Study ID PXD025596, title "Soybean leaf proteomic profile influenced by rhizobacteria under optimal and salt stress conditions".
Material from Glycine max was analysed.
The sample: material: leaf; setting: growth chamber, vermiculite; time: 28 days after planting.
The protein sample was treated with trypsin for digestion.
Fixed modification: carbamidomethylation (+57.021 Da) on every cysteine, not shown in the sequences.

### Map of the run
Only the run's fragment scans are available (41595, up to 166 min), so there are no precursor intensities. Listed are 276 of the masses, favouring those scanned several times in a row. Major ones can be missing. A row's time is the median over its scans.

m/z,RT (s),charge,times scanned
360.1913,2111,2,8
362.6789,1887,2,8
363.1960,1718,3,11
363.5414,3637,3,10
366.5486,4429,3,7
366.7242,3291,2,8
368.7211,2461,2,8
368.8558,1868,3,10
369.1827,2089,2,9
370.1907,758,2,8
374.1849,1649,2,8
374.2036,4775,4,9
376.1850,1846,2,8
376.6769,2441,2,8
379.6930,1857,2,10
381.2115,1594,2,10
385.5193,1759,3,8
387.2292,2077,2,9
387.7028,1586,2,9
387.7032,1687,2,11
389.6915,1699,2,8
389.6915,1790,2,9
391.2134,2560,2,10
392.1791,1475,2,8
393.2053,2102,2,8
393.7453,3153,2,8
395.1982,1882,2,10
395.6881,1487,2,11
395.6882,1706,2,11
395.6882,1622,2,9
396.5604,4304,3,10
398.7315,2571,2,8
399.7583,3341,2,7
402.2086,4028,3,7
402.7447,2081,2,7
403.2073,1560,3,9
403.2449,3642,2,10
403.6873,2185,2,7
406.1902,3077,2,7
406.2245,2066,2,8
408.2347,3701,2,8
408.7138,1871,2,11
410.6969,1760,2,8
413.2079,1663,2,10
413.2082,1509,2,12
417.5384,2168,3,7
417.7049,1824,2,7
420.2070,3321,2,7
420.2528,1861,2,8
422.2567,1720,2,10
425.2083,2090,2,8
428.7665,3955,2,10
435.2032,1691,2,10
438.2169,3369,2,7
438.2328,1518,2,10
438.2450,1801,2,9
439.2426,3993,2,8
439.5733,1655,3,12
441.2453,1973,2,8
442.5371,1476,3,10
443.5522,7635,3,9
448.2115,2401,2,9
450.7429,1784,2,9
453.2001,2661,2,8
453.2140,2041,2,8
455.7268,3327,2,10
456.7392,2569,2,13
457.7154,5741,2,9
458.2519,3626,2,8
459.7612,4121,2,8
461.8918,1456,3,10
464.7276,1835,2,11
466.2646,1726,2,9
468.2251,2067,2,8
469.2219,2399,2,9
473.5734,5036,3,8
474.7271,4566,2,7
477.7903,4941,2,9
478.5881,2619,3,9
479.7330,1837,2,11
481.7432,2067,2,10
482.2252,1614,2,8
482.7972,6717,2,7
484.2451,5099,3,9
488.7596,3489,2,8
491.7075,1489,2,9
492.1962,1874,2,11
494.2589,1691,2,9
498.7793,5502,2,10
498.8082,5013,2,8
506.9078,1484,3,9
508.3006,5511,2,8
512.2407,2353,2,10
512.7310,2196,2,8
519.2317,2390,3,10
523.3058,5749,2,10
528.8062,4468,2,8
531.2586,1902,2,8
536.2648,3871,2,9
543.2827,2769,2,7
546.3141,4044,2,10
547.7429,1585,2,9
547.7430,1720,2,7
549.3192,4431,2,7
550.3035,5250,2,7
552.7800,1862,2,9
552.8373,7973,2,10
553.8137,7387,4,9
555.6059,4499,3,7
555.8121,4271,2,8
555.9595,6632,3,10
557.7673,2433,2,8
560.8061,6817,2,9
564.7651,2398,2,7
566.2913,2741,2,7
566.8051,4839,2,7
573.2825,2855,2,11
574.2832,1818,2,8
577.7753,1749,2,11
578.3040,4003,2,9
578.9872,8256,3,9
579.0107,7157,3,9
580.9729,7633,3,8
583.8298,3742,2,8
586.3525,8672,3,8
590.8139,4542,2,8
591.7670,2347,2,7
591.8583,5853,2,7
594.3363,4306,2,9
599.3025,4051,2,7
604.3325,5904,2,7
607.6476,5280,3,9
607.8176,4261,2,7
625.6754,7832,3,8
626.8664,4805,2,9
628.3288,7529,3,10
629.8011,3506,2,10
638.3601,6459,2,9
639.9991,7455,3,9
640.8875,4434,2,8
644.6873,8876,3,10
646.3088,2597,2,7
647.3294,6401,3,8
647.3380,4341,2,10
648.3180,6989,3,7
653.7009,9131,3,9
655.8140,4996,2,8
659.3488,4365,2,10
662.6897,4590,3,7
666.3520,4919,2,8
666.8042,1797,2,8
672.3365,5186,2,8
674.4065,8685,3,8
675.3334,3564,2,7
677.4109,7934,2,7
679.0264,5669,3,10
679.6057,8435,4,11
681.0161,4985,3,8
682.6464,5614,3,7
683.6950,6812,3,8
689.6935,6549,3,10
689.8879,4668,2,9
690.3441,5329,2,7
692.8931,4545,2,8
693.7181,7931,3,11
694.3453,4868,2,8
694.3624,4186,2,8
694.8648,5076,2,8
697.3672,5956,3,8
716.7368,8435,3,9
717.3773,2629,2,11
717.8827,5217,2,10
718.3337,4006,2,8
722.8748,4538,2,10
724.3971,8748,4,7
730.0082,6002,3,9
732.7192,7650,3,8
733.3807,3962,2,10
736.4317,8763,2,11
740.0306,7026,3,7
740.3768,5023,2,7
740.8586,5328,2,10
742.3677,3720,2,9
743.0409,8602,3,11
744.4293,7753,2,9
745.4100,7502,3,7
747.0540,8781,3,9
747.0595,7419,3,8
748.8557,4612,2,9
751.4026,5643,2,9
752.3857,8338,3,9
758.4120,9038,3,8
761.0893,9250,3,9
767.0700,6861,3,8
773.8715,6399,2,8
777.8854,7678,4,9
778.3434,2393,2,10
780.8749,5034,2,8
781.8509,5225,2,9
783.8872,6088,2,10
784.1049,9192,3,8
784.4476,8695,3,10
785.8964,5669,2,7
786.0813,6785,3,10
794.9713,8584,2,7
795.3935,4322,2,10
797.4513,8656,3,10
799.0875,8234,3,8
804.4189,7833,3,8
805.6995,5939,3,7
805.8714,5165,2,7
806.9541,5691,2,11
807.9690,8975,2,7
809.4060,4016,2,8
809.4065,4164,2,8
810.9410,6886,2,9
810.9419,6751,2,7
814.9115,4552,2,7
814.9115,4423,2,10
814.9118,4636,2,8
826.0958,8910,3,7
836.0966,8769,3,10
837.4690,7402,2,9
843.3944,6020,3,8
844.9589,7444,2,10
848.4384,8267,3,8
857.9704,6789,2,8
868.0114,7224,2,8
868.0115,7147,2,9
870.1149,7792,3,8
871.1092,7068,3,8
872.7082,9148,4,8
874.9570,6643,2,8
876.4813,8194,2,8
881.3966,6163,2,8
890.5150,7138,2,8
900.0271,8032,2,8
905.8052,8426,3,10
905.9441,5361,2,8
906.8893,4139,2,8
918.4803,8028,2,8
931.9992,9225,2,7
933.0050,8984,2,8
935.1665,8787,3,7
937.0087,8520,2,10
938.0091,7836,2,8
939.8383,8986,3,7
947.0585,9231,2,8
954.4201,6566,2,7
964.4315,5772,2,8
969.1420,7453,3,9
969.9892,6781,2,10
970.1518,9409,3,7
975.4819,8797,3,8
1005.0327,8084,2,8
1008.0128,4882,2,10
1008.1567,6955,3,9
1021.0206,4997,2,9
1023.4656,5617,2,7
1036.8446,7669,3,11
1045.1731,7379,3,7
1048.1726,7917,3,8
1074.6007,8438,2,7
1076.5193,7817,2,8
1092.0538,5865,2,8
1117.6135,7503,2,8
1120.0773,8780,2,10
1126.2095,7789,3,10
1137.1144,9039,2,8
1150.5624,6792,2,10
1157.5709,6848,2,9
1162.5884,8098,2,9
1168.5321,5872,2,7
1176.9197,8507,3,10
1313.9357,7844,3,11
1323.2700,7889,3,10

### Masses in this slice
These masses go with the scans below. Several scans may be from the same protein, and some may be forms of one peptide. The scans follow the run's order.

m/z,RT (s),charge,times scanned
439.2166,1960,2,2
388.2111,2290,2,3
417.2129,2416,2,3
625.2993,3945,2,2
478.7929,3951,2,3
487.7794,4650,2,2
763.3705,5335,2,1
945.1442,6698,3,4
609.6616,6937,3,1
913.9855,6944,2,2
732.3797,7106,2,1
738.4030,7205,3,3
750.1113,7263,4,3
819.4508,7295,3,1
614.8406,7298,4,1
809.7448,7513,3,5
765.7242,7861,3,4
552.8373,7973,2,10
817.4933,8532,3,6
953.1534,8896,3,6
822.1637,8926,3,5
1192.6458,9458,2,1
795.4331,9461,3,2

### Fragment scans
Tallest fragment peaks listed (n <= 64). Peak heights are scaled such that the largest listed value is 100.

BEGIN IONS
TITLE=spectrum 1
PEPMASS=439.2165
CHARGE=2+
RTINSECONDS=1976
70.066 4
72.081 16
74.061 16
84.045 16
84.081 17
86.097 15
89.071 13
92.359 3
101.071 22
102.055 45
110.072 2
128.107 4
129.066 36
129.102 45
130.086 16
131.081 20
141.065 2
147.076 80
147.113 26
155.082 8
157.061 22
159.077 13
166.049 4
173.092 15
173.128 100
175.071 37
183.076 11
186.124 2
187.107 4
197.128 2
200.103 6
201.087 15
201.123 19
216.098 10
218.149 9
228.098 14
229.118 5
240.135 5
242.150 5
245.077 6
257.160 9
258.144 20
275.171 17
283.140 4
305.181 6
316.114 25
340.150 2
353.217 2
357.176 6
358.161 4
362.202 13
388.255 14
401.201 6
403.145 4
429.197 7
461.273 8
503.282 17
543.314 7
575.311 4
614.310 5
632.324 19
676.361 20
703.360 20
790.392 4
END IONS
Assignment: SSAEDLQK (0.99)
Protein: 5-methyltetrahydropteroyltriglutamate--homocysteine S-methyltransferase (LOC547643, Q71EW8)
Peak identities: y1 147.11; y2 275.17; y3 388.26; y4 503.28; y5 632.32; y6 703.36; y7 790.39; b2 175.07; y1-H2O 129.10; y1-NH3 130.09; y2-H2O 257.16; y2-NH3 258.14; y5-H2O 614.31; b2-H2O 157.06; b3-H2O 228.10; a2 147.08; internal AED 316.11; internal EDL-H2O 340.15; internal DLQ 357.18; internal EDL 358.16; internal SAED 403.15; internal AEDL 429.20; E-H2O immonium 84.05; K-NH3 immonium 84.08; L/I immonium 86.10; Q immonium 101.07; E immonium 102.06
Another precursor seems to contribute: TVTNVGSAK/2 at m/z 438.74, with b2 201.12; y2 218.15; y3 305.18; y4 362.20; y5 461.27; y6 575.31; y7 676.36

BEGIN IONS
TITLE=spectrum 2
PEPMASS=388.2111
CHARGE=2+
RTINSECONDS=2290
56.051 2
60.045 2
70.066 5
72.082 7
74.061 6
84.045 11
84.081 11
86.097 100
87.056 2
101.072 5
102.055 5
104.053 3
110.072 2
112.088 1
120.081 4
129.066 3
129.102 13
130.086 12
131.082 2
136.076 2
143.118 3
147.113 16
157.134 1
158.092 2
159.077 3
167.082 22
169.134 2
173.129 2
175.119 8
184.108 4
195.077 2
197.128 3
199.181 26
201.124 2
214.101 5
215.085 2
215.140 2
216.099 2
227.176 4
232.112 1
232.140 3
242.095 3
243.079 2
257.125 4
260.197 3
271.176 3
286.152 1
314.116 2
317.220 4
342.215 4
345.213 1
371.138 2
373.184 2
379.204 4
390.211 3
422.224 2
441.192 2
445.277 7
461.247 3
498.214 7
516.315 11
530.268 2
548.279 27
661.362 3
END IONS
Assignment: QMAGAGIK (0.99)
Protein: a variant or close relative of 5-methyltetrahydropteroyltriglutamate--homocysteine S-methyltransferase (LOC547643, Q71EW8)
Peak identities: y1 147.11; y2 260.20; y3 317.22; y5 445.28; y6 516.32; y1-H2O 129.10; y1-NH3 130.09; b2-H2O 242.10; b2-NH3 243.08; b3-NH3 314.12; b4-NH3 371.14; b5-H2O 441.19; b6-H2O 498.21; a1 101.07; a2 232.11; precursor-H2O^2+ 379.20; internal AG 129.07; internal AGAG 257.13; Q-NH3 immonium 84.05; K-NH3 immonium 84.08; L/I immonium 86.10; M immonium 104.05

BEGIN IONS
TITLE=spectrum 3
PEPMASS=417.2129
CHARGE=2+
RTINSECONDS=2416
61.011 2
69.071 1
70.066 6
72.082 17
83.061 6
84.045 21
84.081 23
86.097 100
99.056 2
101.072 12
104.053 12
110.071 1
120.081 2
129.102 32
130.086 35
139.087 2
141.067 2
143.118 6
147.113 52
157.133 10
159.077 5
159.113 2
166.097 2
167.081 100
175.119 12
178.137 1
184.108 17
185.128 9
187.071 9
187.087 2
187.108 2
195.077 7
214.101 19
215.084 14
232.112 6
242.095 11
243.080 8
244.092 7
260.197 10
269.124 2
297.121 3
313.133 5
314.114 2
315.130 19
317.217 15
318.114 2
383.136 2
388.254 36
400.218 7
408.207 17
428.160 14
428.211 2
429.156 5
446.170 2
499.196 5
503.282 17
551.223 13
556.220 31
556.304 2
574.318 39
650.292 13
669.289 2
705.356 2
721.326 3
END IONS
Assignment: QMADAGIK (0.99)
Protein: 5-methyltetrahydropteroyltriglutamate--homocysteine S-methyltransferase (LOC547643, Q71EW8)
Peak identities: y1 147.11; y2 260.20; y3 317.22; y4 388.25; y5 503.28; y6 574.32; y7 705.36; b4 446.17; y1-H2O 129.10; y1-NH3 130.09; y6-H2O 556.30; b2-H2O 242.10; b2-NH3 243.08; b3-H2O 313.13; b3-NH3 314.11; b4-H2O 428.16; b5-H2O 499.20; b6-H2O 556.22; a1 101.07; a2 232.11; precursor-H2O^2+ 408.21; internal AD-CO 159.08; internal AD 187.07; internal DAG 244.09; internal ADAG 315.13; Q-NH3 immonium 84.05; K-NH3 immonium 84.08; L/I immonium 86.10; M immonium 104.05

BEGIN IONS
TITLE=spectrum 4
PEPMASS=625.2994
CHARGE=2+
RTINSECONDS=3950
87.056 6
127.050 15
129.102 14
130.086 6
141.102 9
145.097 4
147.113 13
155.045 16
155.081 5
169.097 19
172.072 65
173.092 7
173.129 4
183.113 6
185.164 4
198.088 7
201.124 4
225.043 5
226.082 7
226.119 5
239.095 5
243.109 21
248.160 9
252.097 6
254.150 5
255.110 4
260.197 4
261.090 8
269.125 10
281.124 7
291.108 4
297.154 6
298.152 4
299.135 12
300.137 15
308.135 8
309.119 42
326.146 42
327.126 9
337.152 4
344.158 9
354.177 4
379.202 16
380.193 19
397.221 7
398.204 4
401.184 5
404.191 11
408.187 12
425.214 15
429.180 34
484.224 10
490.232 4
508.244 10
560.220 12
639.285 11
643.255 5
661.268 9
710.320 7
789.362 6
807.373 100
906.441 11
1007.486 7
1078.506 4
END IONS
Assignment: GNATVPAMEMTK (0.99)
Protein: 5-methyltetrahydropteroyltriglutamate--homocysteine S-methyltransferase (LOC547643, Q71EW8)
Peak identities: y1 147.11; y2 248.16; y3 379.20; y4 508.24; y5 639.29; y6 710.32; y7 807.37; y7^2+ 404.19; y8 906.44; y9 1007.49; b2 172.07; b3 243.11; b4 344.16; y1-H2O 129.10; y1-NH3 130.09; y4-H2O 490.23; y7-H2O 789.36; b2-NH3 155.05; b3-NH3 226.08; b4-H2O 326.15; b4-NH3 327.13; b5-H2O 425.21; internal PA-CO 141.10; internal AT-CO 145.10; internal AT-H2O 155.08; internal PA 169.10; internal AT 173.09; internal TV-CO 173.13; internal TV-H2O 183.11; internal TV 201.12; internal ME 261.09; internal PAM 300.14; internal PAME 429.18; internal PAMEM 560.22; internal PAMEMT 661.27; N immonium 87.06

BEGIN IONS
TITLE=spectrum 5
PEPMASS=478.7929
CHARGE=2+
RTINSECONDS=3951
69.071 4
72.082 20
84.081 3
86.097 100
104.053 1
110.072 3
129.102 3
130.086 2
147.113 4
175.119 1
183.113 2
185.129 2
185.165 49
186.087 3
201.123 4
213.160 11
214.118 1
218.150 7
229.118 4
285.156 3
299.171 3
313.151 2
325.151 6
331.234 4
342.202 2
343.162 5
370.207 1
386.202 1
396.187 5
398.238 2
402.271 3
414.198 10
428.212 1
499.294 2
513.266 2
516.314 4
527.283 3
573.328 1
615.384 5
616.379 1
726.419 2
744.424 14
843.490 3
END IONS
Assignment: IVEVNALAK (0.99)
Protein: 5-methyltetrahydropteroyltriglutamate--homocysteine S-methyltransferase (LOC547643, Q71EW8)
Peak identities: y1 147.11; y2 218.15; y3 331.23; y4 402.27; y5 516.31; y6 615.38; y7 744.42; y8 843.49; b2 213.16; b3 342.20; y1-H2O 129.10; y1-NH3 130.09; y2-NH3 201.12; y7-H2O 726.42; a2 185.17; internal AL 185.13; internal NA 186.09; internal VN 214.12; internal VE 229.12; internal VNA 285.16; internal NAL 299.17; internal EVN-H2O 325.15; internal EVN 343.16; internal NALA 370.21; internal VNAL 398.24; internal EVNA 414.20; V immonium 72.08; K-NH3 immonium 84.08; L/I immonium 86.10

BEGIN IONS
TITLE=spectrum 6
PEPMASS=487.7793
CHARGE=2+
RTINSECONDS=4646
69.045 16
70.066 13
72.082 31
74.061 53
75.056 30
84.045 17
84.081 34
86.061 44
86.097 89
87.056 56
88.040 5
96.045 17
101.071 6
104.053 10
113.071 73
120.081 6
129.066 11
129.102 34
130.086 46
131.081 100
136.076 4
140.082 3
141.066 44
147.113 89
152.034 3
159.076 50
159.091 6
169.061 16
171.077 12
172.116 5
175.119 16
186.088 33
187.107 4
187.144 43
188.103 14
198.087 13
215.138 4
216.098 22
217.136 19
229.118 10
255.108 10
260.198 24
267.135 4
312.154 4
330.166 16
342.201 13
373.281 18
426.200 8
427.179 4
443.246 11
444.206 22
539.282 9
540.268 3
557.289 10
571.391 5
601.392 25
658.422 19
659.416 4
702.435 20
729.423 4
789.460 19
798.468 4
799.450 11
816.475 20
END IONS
Assignment: GTNTLDLIK (0.99)
Protein: 5-methyltetrahydropteroyltriglutamate--homocysteine S-methyltransferase (LOC547643, Q71EW8)
Peak identities: y1 147.11; y2 260.20; y3 373.28; y5 601.39; y6 702.44; y7 816.48; b2 159.08; y1-H2O 129.10; y1-NH3 130.09; y7-H2O 798.47; y7-NH3 799.45; b2-H2O 141.07; b3-H2O 255.11; a2 131.08; internal TLD-H2O 312.15; internal TLD 330.17; internal LDL 342.20; internal NTLD 444.21; T immonium 74.06; K-NH3 immonium 84.08; L/I immonium 86.10; N immonium 87.06; D immonium 88.04

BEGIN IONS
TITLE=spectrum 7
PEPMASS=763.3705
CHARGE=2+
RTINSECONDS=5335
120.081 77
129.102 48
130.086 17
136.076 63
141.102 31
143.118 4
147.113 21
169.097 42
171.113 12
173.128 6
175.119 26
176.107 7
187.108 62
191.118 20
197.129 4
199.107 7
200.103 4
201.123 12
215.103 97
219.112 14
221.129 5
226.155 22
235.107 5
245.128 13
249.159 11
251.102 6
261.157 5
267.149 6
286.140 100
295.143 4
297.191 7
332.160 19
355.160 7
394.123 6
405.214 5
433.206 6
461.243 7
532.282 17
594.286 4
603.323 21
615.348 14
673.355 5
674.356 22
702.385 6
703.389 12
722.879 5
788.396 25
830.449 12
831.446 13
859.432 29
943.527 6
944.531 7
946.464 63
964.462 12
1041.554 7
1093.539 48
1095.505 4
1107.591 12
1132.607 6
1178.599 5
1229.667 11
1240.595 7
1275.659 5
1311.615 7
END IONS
Assignment: DVAFFSANAAAQASR (0.99)
Protein: a variant or close relative of 5-methyltetrahydropteroyltriglutamate--homocysteine S-methyltransferase (LOC547643, Q71EW8)
Peak identities: y1 175.12; y4 461.24; y5 532.28; y6 603.32; y7 674.36; y8 788.40; y9 859.43; y10 946.46; y11 1093.54; y12 1240.60; b2 215.10; b3 286.14; b4 433.21; y2-NH3 245.13; a2 187.11; a4 405.21; internal VA-CO 143.12; internal VA 171.11; internal AF-CO 191.12; internal AQ 200.10; internal AF 219.11; internal FS 235.11; internal FF-CO 267.15; internal FF 295.14; F immonium 120.08

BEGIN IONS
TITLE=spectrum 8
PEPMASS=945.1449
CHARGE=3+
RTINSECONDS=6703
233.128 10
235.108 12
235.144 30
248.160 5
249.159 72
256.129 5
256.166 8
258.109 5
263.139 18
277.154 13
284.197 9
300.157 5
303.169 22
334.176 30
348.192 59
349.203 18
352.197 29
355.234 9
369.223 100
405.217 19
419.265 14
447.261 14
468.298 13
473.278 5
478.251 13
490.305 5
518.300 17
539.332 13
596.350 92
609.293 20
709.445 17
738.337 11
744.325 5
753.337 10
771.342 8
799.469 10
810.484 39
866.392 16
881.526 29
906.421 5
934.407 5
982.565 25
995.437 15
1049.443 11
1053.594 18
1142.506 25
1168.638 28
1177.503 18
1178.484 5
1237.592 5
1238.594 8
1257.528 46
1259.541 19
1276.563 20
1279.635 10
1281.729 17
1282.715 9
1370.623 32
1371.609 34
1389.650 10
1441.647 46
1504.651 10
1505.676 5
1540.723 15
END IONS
Assignment: YIPSNTFSHYDQVLDATATLGAVPPR (0.90)
Protein: 5-methyltetrahydropteroyltriglutamate--homocysteine S-methyltransferase (LOC547643, Q71EW8)
Peak identities: y3 369.22; y4 468.30; y5 539.33; y6 596.35; y7 709.45; y8 810.48; y9 881.53; y10 982.57; y11 1053.59; y12 1168.64; y13 1281.73; b2 277.15; y3-NH3 352.20; y11-H2O^2+ 518.30; a2 249.16; internal FS 235.11; internal LDA 300.16

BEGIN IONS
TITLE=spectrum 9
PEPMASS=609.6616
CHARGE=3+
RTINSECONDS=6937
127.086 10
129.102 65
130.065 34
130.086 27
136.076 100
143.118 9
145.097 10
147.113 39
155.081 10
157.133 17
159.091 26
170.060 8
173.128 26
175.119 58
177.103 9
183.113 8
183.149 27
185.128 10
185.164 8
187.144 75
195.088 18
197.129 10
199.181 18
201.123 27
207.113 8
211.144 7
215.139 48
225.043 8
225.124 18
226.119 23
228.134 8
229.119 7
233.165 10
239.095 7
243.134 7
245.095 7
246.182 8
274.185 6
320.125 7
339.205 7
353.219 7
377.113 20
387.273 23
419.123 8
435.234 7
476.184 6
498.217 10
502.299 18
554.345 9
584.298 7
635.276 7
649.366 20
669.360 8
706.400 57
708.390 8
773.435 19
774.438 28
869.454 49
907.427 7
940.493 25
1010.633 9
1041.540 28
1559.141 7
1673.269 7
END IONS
Assignment: TLTSLNGVTAYGFDLVR (0.99)
Protein: 5-methyltetrahydropteroyltriglutamate--homocysteine S-methyltransferase (LOC547643, Q71EW8)
Peak identities: y1 175.12; y2 274.19; y3 387.27; y4 502.30; y5 649.37; y7 869.45; y7^2+ 435.23; y8 940.49; y9 1041.54; b2 215.14; b2-H2O 197.13; b7-H2O 669.36; a2 187.14; internal SL-CO 173.13; internal SL-H2O 183.11; internal SL 201.12; internal LN 228.13; internal DL 229.12; internal GFD 320.13; Y immonium 136.08

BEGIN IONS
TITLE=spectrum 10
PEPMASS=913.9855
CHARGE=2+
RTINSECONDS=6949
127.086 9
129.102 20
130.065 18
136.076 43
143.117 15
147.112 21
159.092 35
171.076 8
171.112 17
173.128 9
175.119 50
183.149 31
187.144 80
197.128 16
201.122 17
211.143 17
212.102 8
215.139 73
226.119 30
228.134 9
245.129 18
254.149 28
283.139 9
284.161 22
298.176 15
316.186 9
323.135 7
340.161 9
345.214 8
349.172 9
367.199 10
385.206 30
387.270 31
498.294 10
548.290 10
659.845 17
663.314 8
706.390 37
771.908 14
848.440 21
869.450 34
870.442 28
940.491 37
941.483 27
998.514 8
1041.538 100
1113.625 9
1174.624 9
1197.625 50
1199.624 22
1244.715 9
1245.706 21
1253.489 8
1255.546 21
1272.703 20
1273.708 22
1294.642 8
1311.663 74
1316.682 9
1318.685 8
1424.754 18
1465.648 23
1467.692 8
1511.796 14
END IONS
The same neutral mass as scan 9, at another charge and at about the same time. Shared peaks include scan 9's b2, y1, y3, y7, y8 and y9.
Assignment: TLTSLNGVTAYGFDLVR (0.99)
Protein: 5-methyltetrahydropteroyltriglutamate--homocysteine S-methyltransferase (LOC547643, Q71EW8)
Peak identities: y1 175.12; y3 387.27; y6 706.39; y7 869.45; y8 940.49; y9 1041.54; y11 1197.63; y12 1311.66; y13 1424.75; y14 1511.80; b2 215.14; b3 316.19; y12-NH3 1294.64; b2-H2O 197.13; b3-H2O 298.18; b4-H2O 385.21; b5-H2O 498.29; b9-NH3 870.44; b10-NH3 941.48; a2 187.14; internal SL-CO 173.13; internal SL 201.12; internal LN 228.13; Y immonium 136.08

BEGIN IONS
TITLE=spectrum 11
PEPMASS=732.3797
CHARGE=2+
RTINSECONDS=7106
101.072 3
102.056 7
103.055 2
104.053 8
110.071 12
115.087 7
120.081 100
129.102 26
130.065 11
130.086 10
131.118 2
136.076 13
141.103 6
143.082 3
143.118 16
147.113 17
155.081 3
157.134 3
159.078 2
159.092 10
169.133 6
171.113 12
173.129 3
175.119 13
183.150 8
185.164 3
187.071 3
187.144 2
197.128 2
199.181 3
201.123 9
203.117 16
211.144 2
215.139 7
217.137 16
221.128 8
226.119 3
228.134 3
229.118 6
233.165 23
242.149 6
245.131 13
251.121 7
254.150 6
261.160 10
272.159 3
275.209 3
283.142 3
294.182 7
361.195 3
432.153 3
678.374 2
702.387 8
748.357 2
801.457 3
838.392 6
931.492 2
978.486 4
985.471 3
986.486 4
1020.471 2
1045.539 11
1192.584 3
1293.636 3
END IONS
Assignment: GLTFDEVEVIWR (0.99)
Protein: Major facilitator superfamily (MFS) profile domain-containing protein (LOC100802679, A0A0R4J3X7)
Peak identities: y1 175.12; y2 361.20; y5 702.39; y6 801.46; y8 1045.54; y9 1192.58; y10 1293.64; b2 171.11; b3 272.16; b3-H2O 254.15; a2 143.12; E immonium 102.06; F immonium 120.08; W immonium 159.09

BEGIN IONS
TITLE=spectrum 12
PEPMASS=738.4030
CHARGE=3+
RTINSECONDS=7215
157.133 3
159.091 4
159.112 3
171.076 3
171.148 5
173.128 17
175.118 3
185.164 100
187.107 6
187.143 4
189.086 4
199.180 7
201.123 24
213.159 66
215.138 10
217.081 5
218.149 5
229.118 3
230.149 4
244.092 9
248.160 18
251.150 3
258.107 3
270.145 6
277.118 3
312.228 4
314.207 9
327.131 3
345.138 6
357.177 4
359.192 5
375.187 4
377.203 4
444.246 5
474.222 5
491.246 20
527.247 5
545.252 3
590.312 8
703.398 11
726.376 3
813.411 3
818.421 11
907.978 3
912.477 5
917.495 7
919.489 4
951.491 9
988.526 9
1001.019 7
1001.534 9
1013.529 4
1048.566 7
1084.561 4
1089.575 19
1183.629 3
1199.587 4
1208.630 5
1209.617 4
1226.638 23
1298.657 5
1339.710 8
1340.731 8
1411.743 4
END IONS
Assignment: LVVSTSSSLLHTAVDLVNETK (0.99)
Protein: 5-methyltetrahydropteroyltriglutamate--homocysteine S-methyltransferase (LOC547643, Q71EW8)
Peak identities: y2 248.16; y3 377.20; y4 491.25; y5 590.31; y6 703.40; y7 818.42; y8 917.50; y9 988.53; y10 1089.58; y11 1226.64; y12 1339.71; y17^2+ 907.98; y18^2+ 951.49; y19^2+ 1001.02; b2 213.16; b3 312.23; y2-H2O 230.15; y3-H2O 359.19; y4-NH3 474.22; y11-H2O 1208.63; y11-NH3 1209.62; a2 185.16; internal VS-CO 159.11; internal ST-H2O 171.08; internal SL-CO 173.13; internal VS 187.11; internal ST 189.09; internal SL 201.12; internal DL 229.12; internal NE 244.09; internal LH 251.15; internal SLL 314.21; internal NET-H2O 327.13; internal NET 345.14; internal VSTS 375.19

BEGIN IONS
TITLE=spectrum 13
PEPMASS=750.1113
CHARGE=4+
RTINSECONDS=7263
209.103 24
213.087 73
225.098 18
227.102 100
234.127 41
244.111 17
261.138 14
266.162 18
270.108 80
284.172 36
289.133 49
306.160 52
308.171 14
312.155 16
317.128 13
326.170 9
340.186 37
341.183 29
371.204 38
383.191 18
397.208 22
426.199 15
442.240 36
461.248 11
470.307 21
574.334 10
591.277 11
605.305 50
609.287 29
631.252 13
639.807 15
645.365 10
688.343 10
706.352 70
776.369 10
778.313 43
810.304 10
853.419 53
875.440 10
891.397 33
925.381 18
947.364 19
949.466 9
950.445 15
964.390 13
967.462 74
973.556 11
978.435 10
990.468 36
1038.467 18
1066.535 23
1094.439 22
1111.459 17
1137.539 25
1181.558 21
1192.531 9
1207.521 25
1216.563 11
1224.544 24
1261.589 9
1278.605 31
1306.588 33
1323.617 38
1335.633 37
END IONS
Assignment: WFDTNYHFIVPELGPDVNFTYASHK (0.99)
Protein: 5-methyltetrahydropteroyltriglutamate--homocysteine S-methyltransferase (LOC547643, Q71EW8)
Peak identities: y2 284.17; y3 371.20; y4 442.24; y5 605.31; y6 706.35; y7 853.42; y8 967.46; y9 1066.54; y10 1181.56; y10^2+ 591.28; y11 1278.61; y11^2+ 639.81; y12 1335.63; b7 964.39; b8 1111.46; b9 1224.54; b10 1323.62; y2-H2O 266.16; y6-H2O 688.34; y8-NH3 950.45; y11-NH3 1261.59; b6-NH3 810.30; b7-NH3 947.36; b8-NH3 1094.44; b9-NH3 1207.52; b10-NH3 1306.59; b19-H2O^2+ 1137.54; a2 306.16; internal PD 213.09; internal SH 225.10; internal PE 227.10; internal GPD 270.11; internal PDV 312.16; internal VPE 326.17; internal PEL 340.19; internal LGPD 383.19; internal PELG 397.21; internal PDVN 426.20; internal PELGPD 609.29

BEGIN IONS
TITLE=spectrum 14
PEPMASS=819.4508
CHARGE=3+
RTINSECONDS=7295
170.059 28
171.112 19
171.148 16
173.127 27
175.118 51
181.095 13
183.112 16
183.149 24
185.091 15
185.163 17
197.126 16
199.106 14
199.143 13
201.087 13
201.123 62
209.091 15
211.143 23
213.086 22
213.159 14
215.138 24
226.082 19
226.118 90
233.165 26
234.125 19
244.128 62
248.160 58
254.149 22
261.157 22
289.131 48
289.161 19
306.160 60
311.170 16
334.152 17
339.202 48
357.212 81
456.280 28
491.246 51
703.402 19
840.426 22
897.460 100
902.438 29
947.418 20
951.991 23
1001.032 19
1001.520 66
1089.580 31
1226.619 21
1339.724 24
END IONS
Against scan 12, this peptide measures about 243.14 Da heavier. Recurring here: that scan's y2, y4, y6, y10, y11, y12 and y19^2+.
Assignment: DKLVVSTSSSLLHTAVDLVNETK (0.90)
Protein: 5-methyltetrahydropteroyltriglutamate--homocysteine S-methyltransferase (LOC547643, Q71EW8)
Peak identities: y2 248.16; y4 491.25; y6 703.40; y10 1089.58; y11 1226.62; y12 1339.72; y19^2+ 1001.03; b2 244.13; b3 357.21; b4 456.28; b2-H2O 226.12; b3-H2O 339.20

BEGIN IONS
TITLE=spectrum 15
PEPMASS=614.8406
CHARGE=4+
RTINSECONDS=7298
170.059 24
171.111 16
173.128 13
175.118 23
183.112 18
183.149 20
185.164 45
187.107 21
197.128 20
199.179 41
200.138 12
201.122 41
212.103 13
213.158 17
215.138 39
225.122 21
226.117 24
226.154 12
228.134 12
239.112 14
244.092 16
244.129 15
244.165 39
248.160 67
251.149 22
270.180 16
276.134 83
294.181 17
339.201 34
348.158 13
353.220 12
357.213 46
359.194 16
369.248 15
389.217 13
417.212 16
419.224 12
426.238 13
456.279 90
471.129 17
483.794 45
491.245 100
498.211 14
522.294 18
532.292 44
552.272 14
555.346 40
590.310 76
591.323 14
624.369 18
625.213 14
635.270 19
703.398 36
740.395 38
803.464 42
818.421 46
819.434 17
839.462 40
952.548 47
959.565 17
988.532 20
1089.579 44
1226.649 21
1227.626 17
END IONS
Same neutral mass as scan 14, in a different charge state and at about the same time. Shared peaks include scan 14's b2, b3, b4, y2, y4, y6 and y10.
Assignment: DKLVVSTSSSLLHTAVDLVNETK (0.90)
Protein: 5-methyltetrahydropteroyltriglutamate--homocysteine S-methyltransferase (LOC547643, Q71EW8)
Peak identities: y2 248.16; y4 491.25; y5 590.31; y6 703.40; y7 818.42; y9 988.53; y10 1089.58; y11 1226.65; b2 244.13; b3 357.21; b4 456.28; b5 555.35; y3-H2O 359.19; b2-H2O 226.12; b3-H2O 339.20; b6-H2O 624.37
Another precursor seems to contribute: FQIVFAEVFK/2 at m/z 614.34, with b2 276.13; y2 294.18; b3 389.22; y4 522.29; y6 740.40; y7 839.46; y8 952.55

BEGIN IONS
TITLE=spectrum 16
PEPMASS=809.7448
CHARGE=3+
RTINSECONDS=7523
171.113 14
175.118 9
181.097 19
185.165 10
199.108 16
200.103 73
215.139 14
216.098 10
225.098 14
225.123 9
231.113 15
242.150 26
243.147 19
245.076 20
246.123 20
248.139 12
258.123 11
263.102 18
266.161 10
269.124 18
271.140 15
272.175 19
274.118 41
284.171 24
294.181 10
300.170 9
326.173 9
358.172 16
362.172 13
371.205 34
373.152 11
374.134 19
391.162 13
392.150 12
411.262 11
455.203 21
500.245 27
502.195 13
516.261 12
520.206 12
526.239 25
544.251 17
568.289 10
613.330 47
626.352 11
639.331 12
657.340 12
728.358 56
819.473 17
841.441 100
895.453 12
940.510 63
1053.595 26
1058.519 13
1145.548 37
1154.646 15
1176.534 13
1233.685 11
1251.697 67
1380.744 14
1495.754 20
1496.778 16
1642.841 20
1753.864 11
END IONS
Assignment: AAGASWIQFDEPTLVLDLESHK (0.99)
Protein: 5-methyltetrahydropteroyltriglutamate--homocysteine S-methyltransferase (LOC547643, Q71EW8)
Peak identities: y2 284.17; y3 371.21; y4 500.25; y5 613.33; y6 728.36; y7 841.44; y8 940.51; y9 1053.60; y10 1154.65; y11 1251.70; y11^2+ 626.35; y12 1380.74; y13 1495.75; y14 1642.84; b3 200.10; b4 271.14; b5 358.17; b6 544.25; b7 657.34; b11 1176.53; y2-H2O 266.16; y11-H2O 1233.69; y15-NH3 1753.86; b6-H2O 526.24; b7-H2O 639.33; a4 243.15; a6 516.26; internal PT-CO 171.11; internal PT-H2O 181.10; internal PT 199.11; internal TL 215.14; internal GAS 216.10; internal SH 225.10; internal IQ 242.15; internal DE 245.08; internal SW-CO 246.12; internal FD 263.10; internal WI-CO 272.18; internal SW 274.12; internal WI 300.17; internal QFD 391.16; internal PTLV 411.26; internal QFDE 520.21

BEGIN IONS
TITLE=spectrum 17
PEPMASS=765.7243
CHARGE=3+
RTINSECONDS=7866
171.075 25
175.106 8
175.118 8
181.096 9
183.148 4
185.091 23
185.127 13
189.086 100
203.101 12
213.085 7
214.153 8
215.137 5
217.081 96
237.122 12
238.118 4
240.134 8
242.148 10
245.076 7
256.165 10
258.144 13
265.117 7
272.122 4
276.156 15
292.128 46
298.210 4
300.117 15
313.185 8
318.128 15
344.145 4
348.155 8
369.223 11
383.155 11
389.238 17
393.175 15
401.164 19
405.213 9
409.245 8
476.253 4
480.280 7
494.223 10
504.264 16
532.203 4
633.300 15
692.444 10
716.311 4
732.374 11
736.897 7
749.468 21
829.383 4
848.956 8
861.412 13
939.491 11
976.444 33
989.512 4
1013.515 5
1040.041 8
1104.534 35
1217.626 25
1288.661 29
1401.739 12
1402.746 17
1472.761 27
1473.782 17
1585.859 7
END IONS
Assignment: SETTYQIALAIKDEVEDLEK (0.99)
Protein: a variant or close relative of 5-methyltetrahydropteroyltriglutamate--homocysteine S-methyltransferase (LOC547643, Q71EW8)
Peak identities: y2 276.16; y3 389.24; y4 504.26; y5 633.30; y6 732.37; y7 861.41; y8 976.44; y9 1104.53; y10 1217.63; y11 1288.66; y12 1401.74; y13 1472.76; y13^2+ 736.90; y14 1585.86; y17^2+ 989.51; y18^2+ 1040.04; b2 217.08; b3 318.13; y2-H2O 258.14; y15-NH3^2+ 848.96; b3-H2O 300.12; b4-H2O 401.16; a2 189.09; internal TT-CO 175.11; internal TT-H2O 185.09; internal IA 185.13; internal TT 203.10; internal QI-CO 214.15; internal TY-CO 237.12; internal QI 242.15; internal DE 245.08; internal ALA 256.17; internal TY 265.12; internal YQ 292.13; internal IAL 298.21; internal QIA 313.19; internal DEV 344.15; internal TYQ 393.18; internal YQI 405.21; internal TTYQ 494.22; y12 isotope 1402.75

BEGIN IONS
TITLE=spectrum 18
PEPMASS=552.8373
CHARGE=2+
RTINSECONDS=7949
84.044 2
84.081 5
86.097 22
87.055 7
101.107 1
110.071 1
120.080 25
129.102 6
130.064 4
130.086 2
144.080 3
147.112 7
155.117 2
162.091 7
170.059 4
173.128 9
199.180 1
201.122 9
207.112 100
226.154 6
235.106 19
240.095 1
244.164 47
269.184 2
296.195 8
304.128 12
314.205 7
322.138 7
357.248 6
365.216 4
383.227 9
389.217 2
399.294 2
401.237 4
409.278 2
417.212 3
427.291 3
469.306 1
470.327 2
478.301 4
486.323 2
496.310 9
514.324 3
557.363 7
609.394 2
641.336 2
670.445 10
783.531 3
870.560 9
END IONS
Assignment: SFSLLSLLPK (0.99)
Protein: 5-methyltetrahydropteroyltriglutamate--homocysteine S-methyltransferase (LOC547643, Q71EW8)
Peak identities: y1 147.11; y2 244.16; y3 357.25; y4 470.33; y5 557.36; y6 670.45; y7 783.53; y8 870.56; b2 235.11; b3 322.14; y1-H2O 129.10; y1-NH3 130.09; y2-H2O 226.15; b3-H2O 304.13; b4-H2O 417.21; a2 207.11; internal SL-CO 173.13; internal SL 201.12; internal SLL-H2O 296.20; internal SLL 314.21; internal SLLS 401.24; internal LLSL 427.29; K-NH3 immonium 84.08; L/I immonium 86.10; K immonium 101.11; F immonium 120.08

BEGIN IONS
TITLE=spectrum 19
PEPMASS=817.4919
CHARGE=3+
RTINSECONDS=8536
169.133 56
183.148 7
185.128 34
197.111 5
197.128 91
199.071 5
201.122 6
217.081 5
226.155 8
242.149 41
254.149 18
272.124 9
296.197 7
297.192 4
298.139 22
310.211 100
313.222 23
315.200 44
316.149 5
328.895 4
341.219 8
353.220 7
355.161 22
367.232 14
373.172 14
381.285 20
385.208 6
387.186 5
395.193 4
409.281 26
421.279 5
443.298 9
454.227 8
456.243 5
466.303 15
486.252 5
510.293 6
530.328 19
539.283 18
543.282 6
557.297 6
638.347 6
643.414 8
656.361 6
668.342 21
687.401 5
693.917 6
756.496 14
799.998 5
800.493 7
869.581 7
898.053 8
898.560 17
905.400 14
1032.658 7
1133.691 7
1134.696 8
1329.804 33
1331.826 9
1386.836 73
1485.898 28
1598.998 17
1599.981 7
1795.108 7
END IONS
Assignment: ALGVDTVPVLVGPVTYLLLSKPAK (0.99)
Protein: 5-methyltetrahydropteroyltriglutamate--homocysteine S-methyltransferase (LOC547643, Q71EW8)
Peak identities: y3 315.20; y4 443.30; y5 530.33; y6 643.41; y7 756.50; y8 869.58; y9 1032.66; y10 1133.69; y12 1329.80; y13 1386.84; y13^2+ 693.92; y14 1485.90; y15 1599.00; y15^2+ 800.00; y17 1795.11; y17^2+ 898.05; b2 185.13; b3 242.15; b4 341.22; b5 456.24; b6 557.30; b7 656.36; y2-NH3 201.12; y3-H2O 297.19; b6-H2O 539.28; b7-H2O 638.35; a4 313.22; internal VP-CO 169.13; internal VP 197.13; internal DT-H2O 199.07; internal DT 217.08; internal KP 226.16; internal VGP 254.15; internal GVD 272.12; internal VPV 296.20; internal VDT-H2O 298.14; internal PVL 310.21; internal VDT 316.15; internal VGPV 353.22; internal LVGP 367.23; internal GVDT 373.17; internal LGVD 385.21; internal VPVL 409.28; internal PVLVG 466.30; y15^2+ isotope 800.49; y10 isotope 1134.70

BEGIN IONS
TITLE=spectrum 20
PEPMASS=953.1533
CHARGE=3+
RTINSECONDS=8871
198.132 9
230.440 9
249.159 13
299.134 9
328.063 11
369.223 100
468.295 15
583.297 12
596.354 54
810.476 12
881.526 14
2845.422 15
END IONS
Assignment: YIPSNTFSFYDQLLDATATLGAVPPR (0.60) or something unlisted (0.40)
Protein: a variant or close relative of 5-methyltetrahydropteroyltriglutamate--homocysteine S-methyltransferase (LOC547643, Q71EW8), if the peptide is right
Peak identities: y3 369.22; y4 468.30; y6 596.35; y8 810.48; y9 881.53; a2 249.16; internal PSN 299.13

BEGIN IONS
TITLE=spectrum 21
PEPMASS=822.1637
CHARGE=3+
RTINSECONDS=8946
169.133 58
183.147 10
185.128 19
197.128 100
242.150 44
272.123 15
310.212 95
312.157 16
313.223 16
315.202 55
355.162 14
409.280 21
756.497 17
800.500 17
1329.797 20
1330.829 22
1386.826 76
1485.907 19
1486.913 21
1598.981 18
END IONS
Assignment: ALGVDTIPVLVGPVTYLLLSKPAK (0.90)
Protein: a variant or close relative of 5-methyltetrahydropteroyltriglutamate--homocysteine S-methyltransferase (LOC547643, Q71EW8)
Peak identities: y3 315.20; y7 756.50; y12 1329.80; y13 1386.83; y14 1485.91; y15 1598.98; b2 185.13; b3 242.15; internal GVD 272.12; internal IPV 310.21; internal PVLV 409.28; y14 isotope 1486.91

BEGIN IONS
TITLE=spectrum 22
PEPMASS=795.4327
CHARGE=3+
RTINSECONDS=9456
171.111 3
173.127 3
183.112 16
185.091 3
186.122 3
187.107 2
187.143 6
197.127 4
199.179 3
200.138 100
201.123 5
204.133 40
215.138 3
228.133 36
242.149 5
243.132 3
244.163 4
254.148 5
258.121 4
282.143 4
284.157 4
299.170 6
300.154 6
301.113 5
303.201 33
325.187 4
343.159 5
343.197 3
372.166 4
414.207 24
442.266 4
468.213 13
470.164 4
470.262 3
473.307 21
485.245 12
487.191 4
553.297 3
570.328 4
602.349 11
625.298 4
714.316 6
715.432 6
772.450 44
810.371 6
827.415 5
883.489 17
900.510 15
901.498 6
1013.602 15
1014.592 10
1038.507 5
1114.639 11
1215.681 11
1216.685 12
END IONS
Assignment: NIWANDLAASLTTLQGLEGIVGK (0.99)
Protein: 5-methyltetrahydropteroyltriglutamate--homocysteine S-methyltransferase (LOC547643, Q71EW8)
Peak identities: y2 204.13; y3 303.20; y5 473.31; y6 602.35; y7 715.43; y8 772.45; y9 900.51; y10 1013.60; y11 1114.64; y12 1215.68; b2 228.13; b3 414.21; b4 485.25; b6 714.32; y2-H2O 186.12; y2-NH3 187.11; y9-NH3 883.49; b7-NH3 810.37; b10-H2O 1038.51; a2 200.14; internal GL 171.11; internal SL-CO 173.13; internal SL-H2O 183.11; internal LT-CO 187.14; internal LT-H2O 197.13; internal SL 201.12; internal LT 215.14; internal LQ 242.15; internal LE 243.13; internal WA 258.12; internal LQG 299.17; internal DLA 300.15; internal AND 301.11; internal TLQ-H2O 325.19; internal NDL 343.16; internal TLQ 343.20; internal WAN 372.17; internal WAND 487.19; y12 isotope 1216.69

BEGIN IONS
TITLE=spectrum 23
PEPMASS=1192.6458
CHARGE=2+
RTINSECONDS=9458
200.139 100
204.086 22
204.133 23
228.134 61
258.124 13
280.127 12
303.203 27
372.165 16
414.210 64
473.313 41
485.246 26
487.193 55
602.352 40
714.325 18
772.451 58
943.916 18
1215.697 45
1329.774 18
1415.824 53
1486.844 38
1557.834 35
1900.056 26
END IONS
The same neutral mass as scan 22, in a different charge state and at about the same time. Recurring here: scan 22's b4, b6, y2, y3, y5, y6, y8 and y12.
Assignment: NIWANDLAASLTTLQGLEGIVGK (0.99)
Protein: 5-methyltetrahydropteroyltriglutamate--homocysteine S-methyltransferase (LOC547643, Q71EW8)
Peak identities: y2 204.13; y3 303.20; y5 473.31; y6 602.35; y8 772.45; y12 1215.70; y14 1415.82; y15 1486.84; y19 1900.06; b2 228.13; b3 414.21; b4 485.25; b6 714.33; a2 200.14; internal WA 258.12; internal WAN 372.17; internal WAND 487.19

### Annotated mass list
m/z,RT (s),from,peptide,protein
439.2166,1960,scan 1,SSAEDLQK,5-methyltetrahydropteroyltriglutamate--homocysteine S-methyltransferase (Q71EW8)
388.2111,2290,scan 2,QMAGAGIK,a variant or close relative of 5-methyltetrahydropteroyltriglutamate--homocysteine S-methyltransferase (Q71EW8)
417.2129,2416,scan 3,QMADAGIK,5-methyltetrahydropteroyltriglutamate--homocysteine S-methyltransferase (Q71EW8)
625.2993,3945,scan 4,GNATVPAMEMTK,5-methyltetrahydropteroyltriglutamate--homocysteine S-methyltransferase (Q71EW8)
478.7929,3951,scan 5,IVEVNALAK,5-methyltetrahydropteroyltriglutamate--homocysteine S-methyltransferase (Q71EW8)
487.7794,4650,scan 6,GTNTLDLIK,5-methyltetrahydropteroyltriglutamate--homocysteine S-methyltransferase (Q71EW8)
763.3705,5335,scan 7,DVAFFSANAAAQASR,a variant or close relative of 5-methyltetrahydropteroyltriglutamate--homocysteine S-methyltransferase (Q71EW8)
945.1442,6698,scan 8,YIPSNTFSHYDQVLDATATLGAVPPR,5-methyltetrahydropteroyltriglutamate--homocysteine S-methyltransferase (Q71EW8)
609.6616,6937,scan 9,TLTSLNGVTAYGFDLVR,5-methyltetrahydropteroyltriglutamate--homocysteine S-methyltransferase (Q71EW8)
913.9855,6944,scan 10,TLTSLNGVTAYGFDLVR,5-methyltetrahydropteroyltriglutamate--homocysteine S-methyltransferase (Q71EW8)
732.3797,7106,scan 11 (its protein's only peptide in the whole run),GLTFDEVEVIWR,Major facilitator superfamily (MFS) profile domain-containing protein (A0A0R4J3X7) (rests on one peptide)
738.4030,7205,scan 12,LVVSTSSSLLHTAVDLVNETK,5-methyltetrahydropteroyltriglutamate--homocysteine S-methyltransferase (Q71EW8)
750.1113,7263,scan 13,WFDTNYHFIVPELGPDVNFTYASHK,5-methyltetrahydropteroyltriglutamate--homocysteine S-methyltransferase (Q71EW8)
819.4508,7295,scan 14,DKLVVSTSSSLLHTAVDLVNETK,5-methyltetrahydropteroyltriglutamate--homocysteine S-methyltransferase (Q71EW8)
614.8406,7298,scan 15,DKLVVSTSSSLLHTAVDLVNETK,5-methyltetrahydropteroyltriglutamate--homocysteine S-methyltransferase (Q71EW8)
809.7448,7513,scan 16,AAGASWIQFDEPTLVLDLESHK,5-methyltetrahydropteroyltriglutamate--homocysteine S-methyltransferase (Q71EW8)
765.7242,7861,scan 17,SETTYQIALAIKDEVEDLEK,a variant or close relative of 5-methyltetrahydropteroyltriglutamate--homocysteine S-methyltransferase (Q71EW8)
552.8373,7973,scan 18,SFSLLSLLPK,5-methyltetrahydropteroyltriglutamate--homocysteine S-methyltransferase (Q71EW8)
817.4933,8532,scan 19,ALGVDTVPVLVGPVTYLLLSKPAK,5-methyltetrahydropteroyltriglutamate--homocysteine S-methyltransferase (Q71EW8)
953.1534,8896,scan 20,YIPSNTFSFYDQLLDATATLGAVPPR (uncertain),"a variant or close relative of 5-methyltetrahydropteroyltriglutamate--homocysteine S-methyltransferase (Q71EW8), if the peptide is right"
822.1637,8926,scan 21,ALGVDTIPVLVGPVTYLLLSKPAK,a variant or close relative of 5-methyltetrahydropteroyltriglutamate--homocysteine S-methyltransferase (Q71EW8)
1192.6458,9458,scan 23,NIWANDLAASLTTLQGLEGIVGK,5-methyltetrahydropteroyltriglutamate--homocysteine S-methyltransferase (Q71EW8)
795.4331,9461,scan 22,NIWANDLAASLTTLQGLEGIVGK,5-methyltetrahydropteroyltriglutamate--homocysteine S-methyltransferase (Q71EW8)

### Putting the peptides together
- Scans 1, 2, 3, 4, 5, 6, 7, 8, 9, 10, 12, 13, 14, 15, 16, 17, 18, 19, 21, 22 and 23: 18 peptides of 5-methyltetrahydropteroyltriglutamate--homocysteine S-methyltransferase (LOC547643, Q71EW8) or of its close relatives. Scan 20 may belong here too.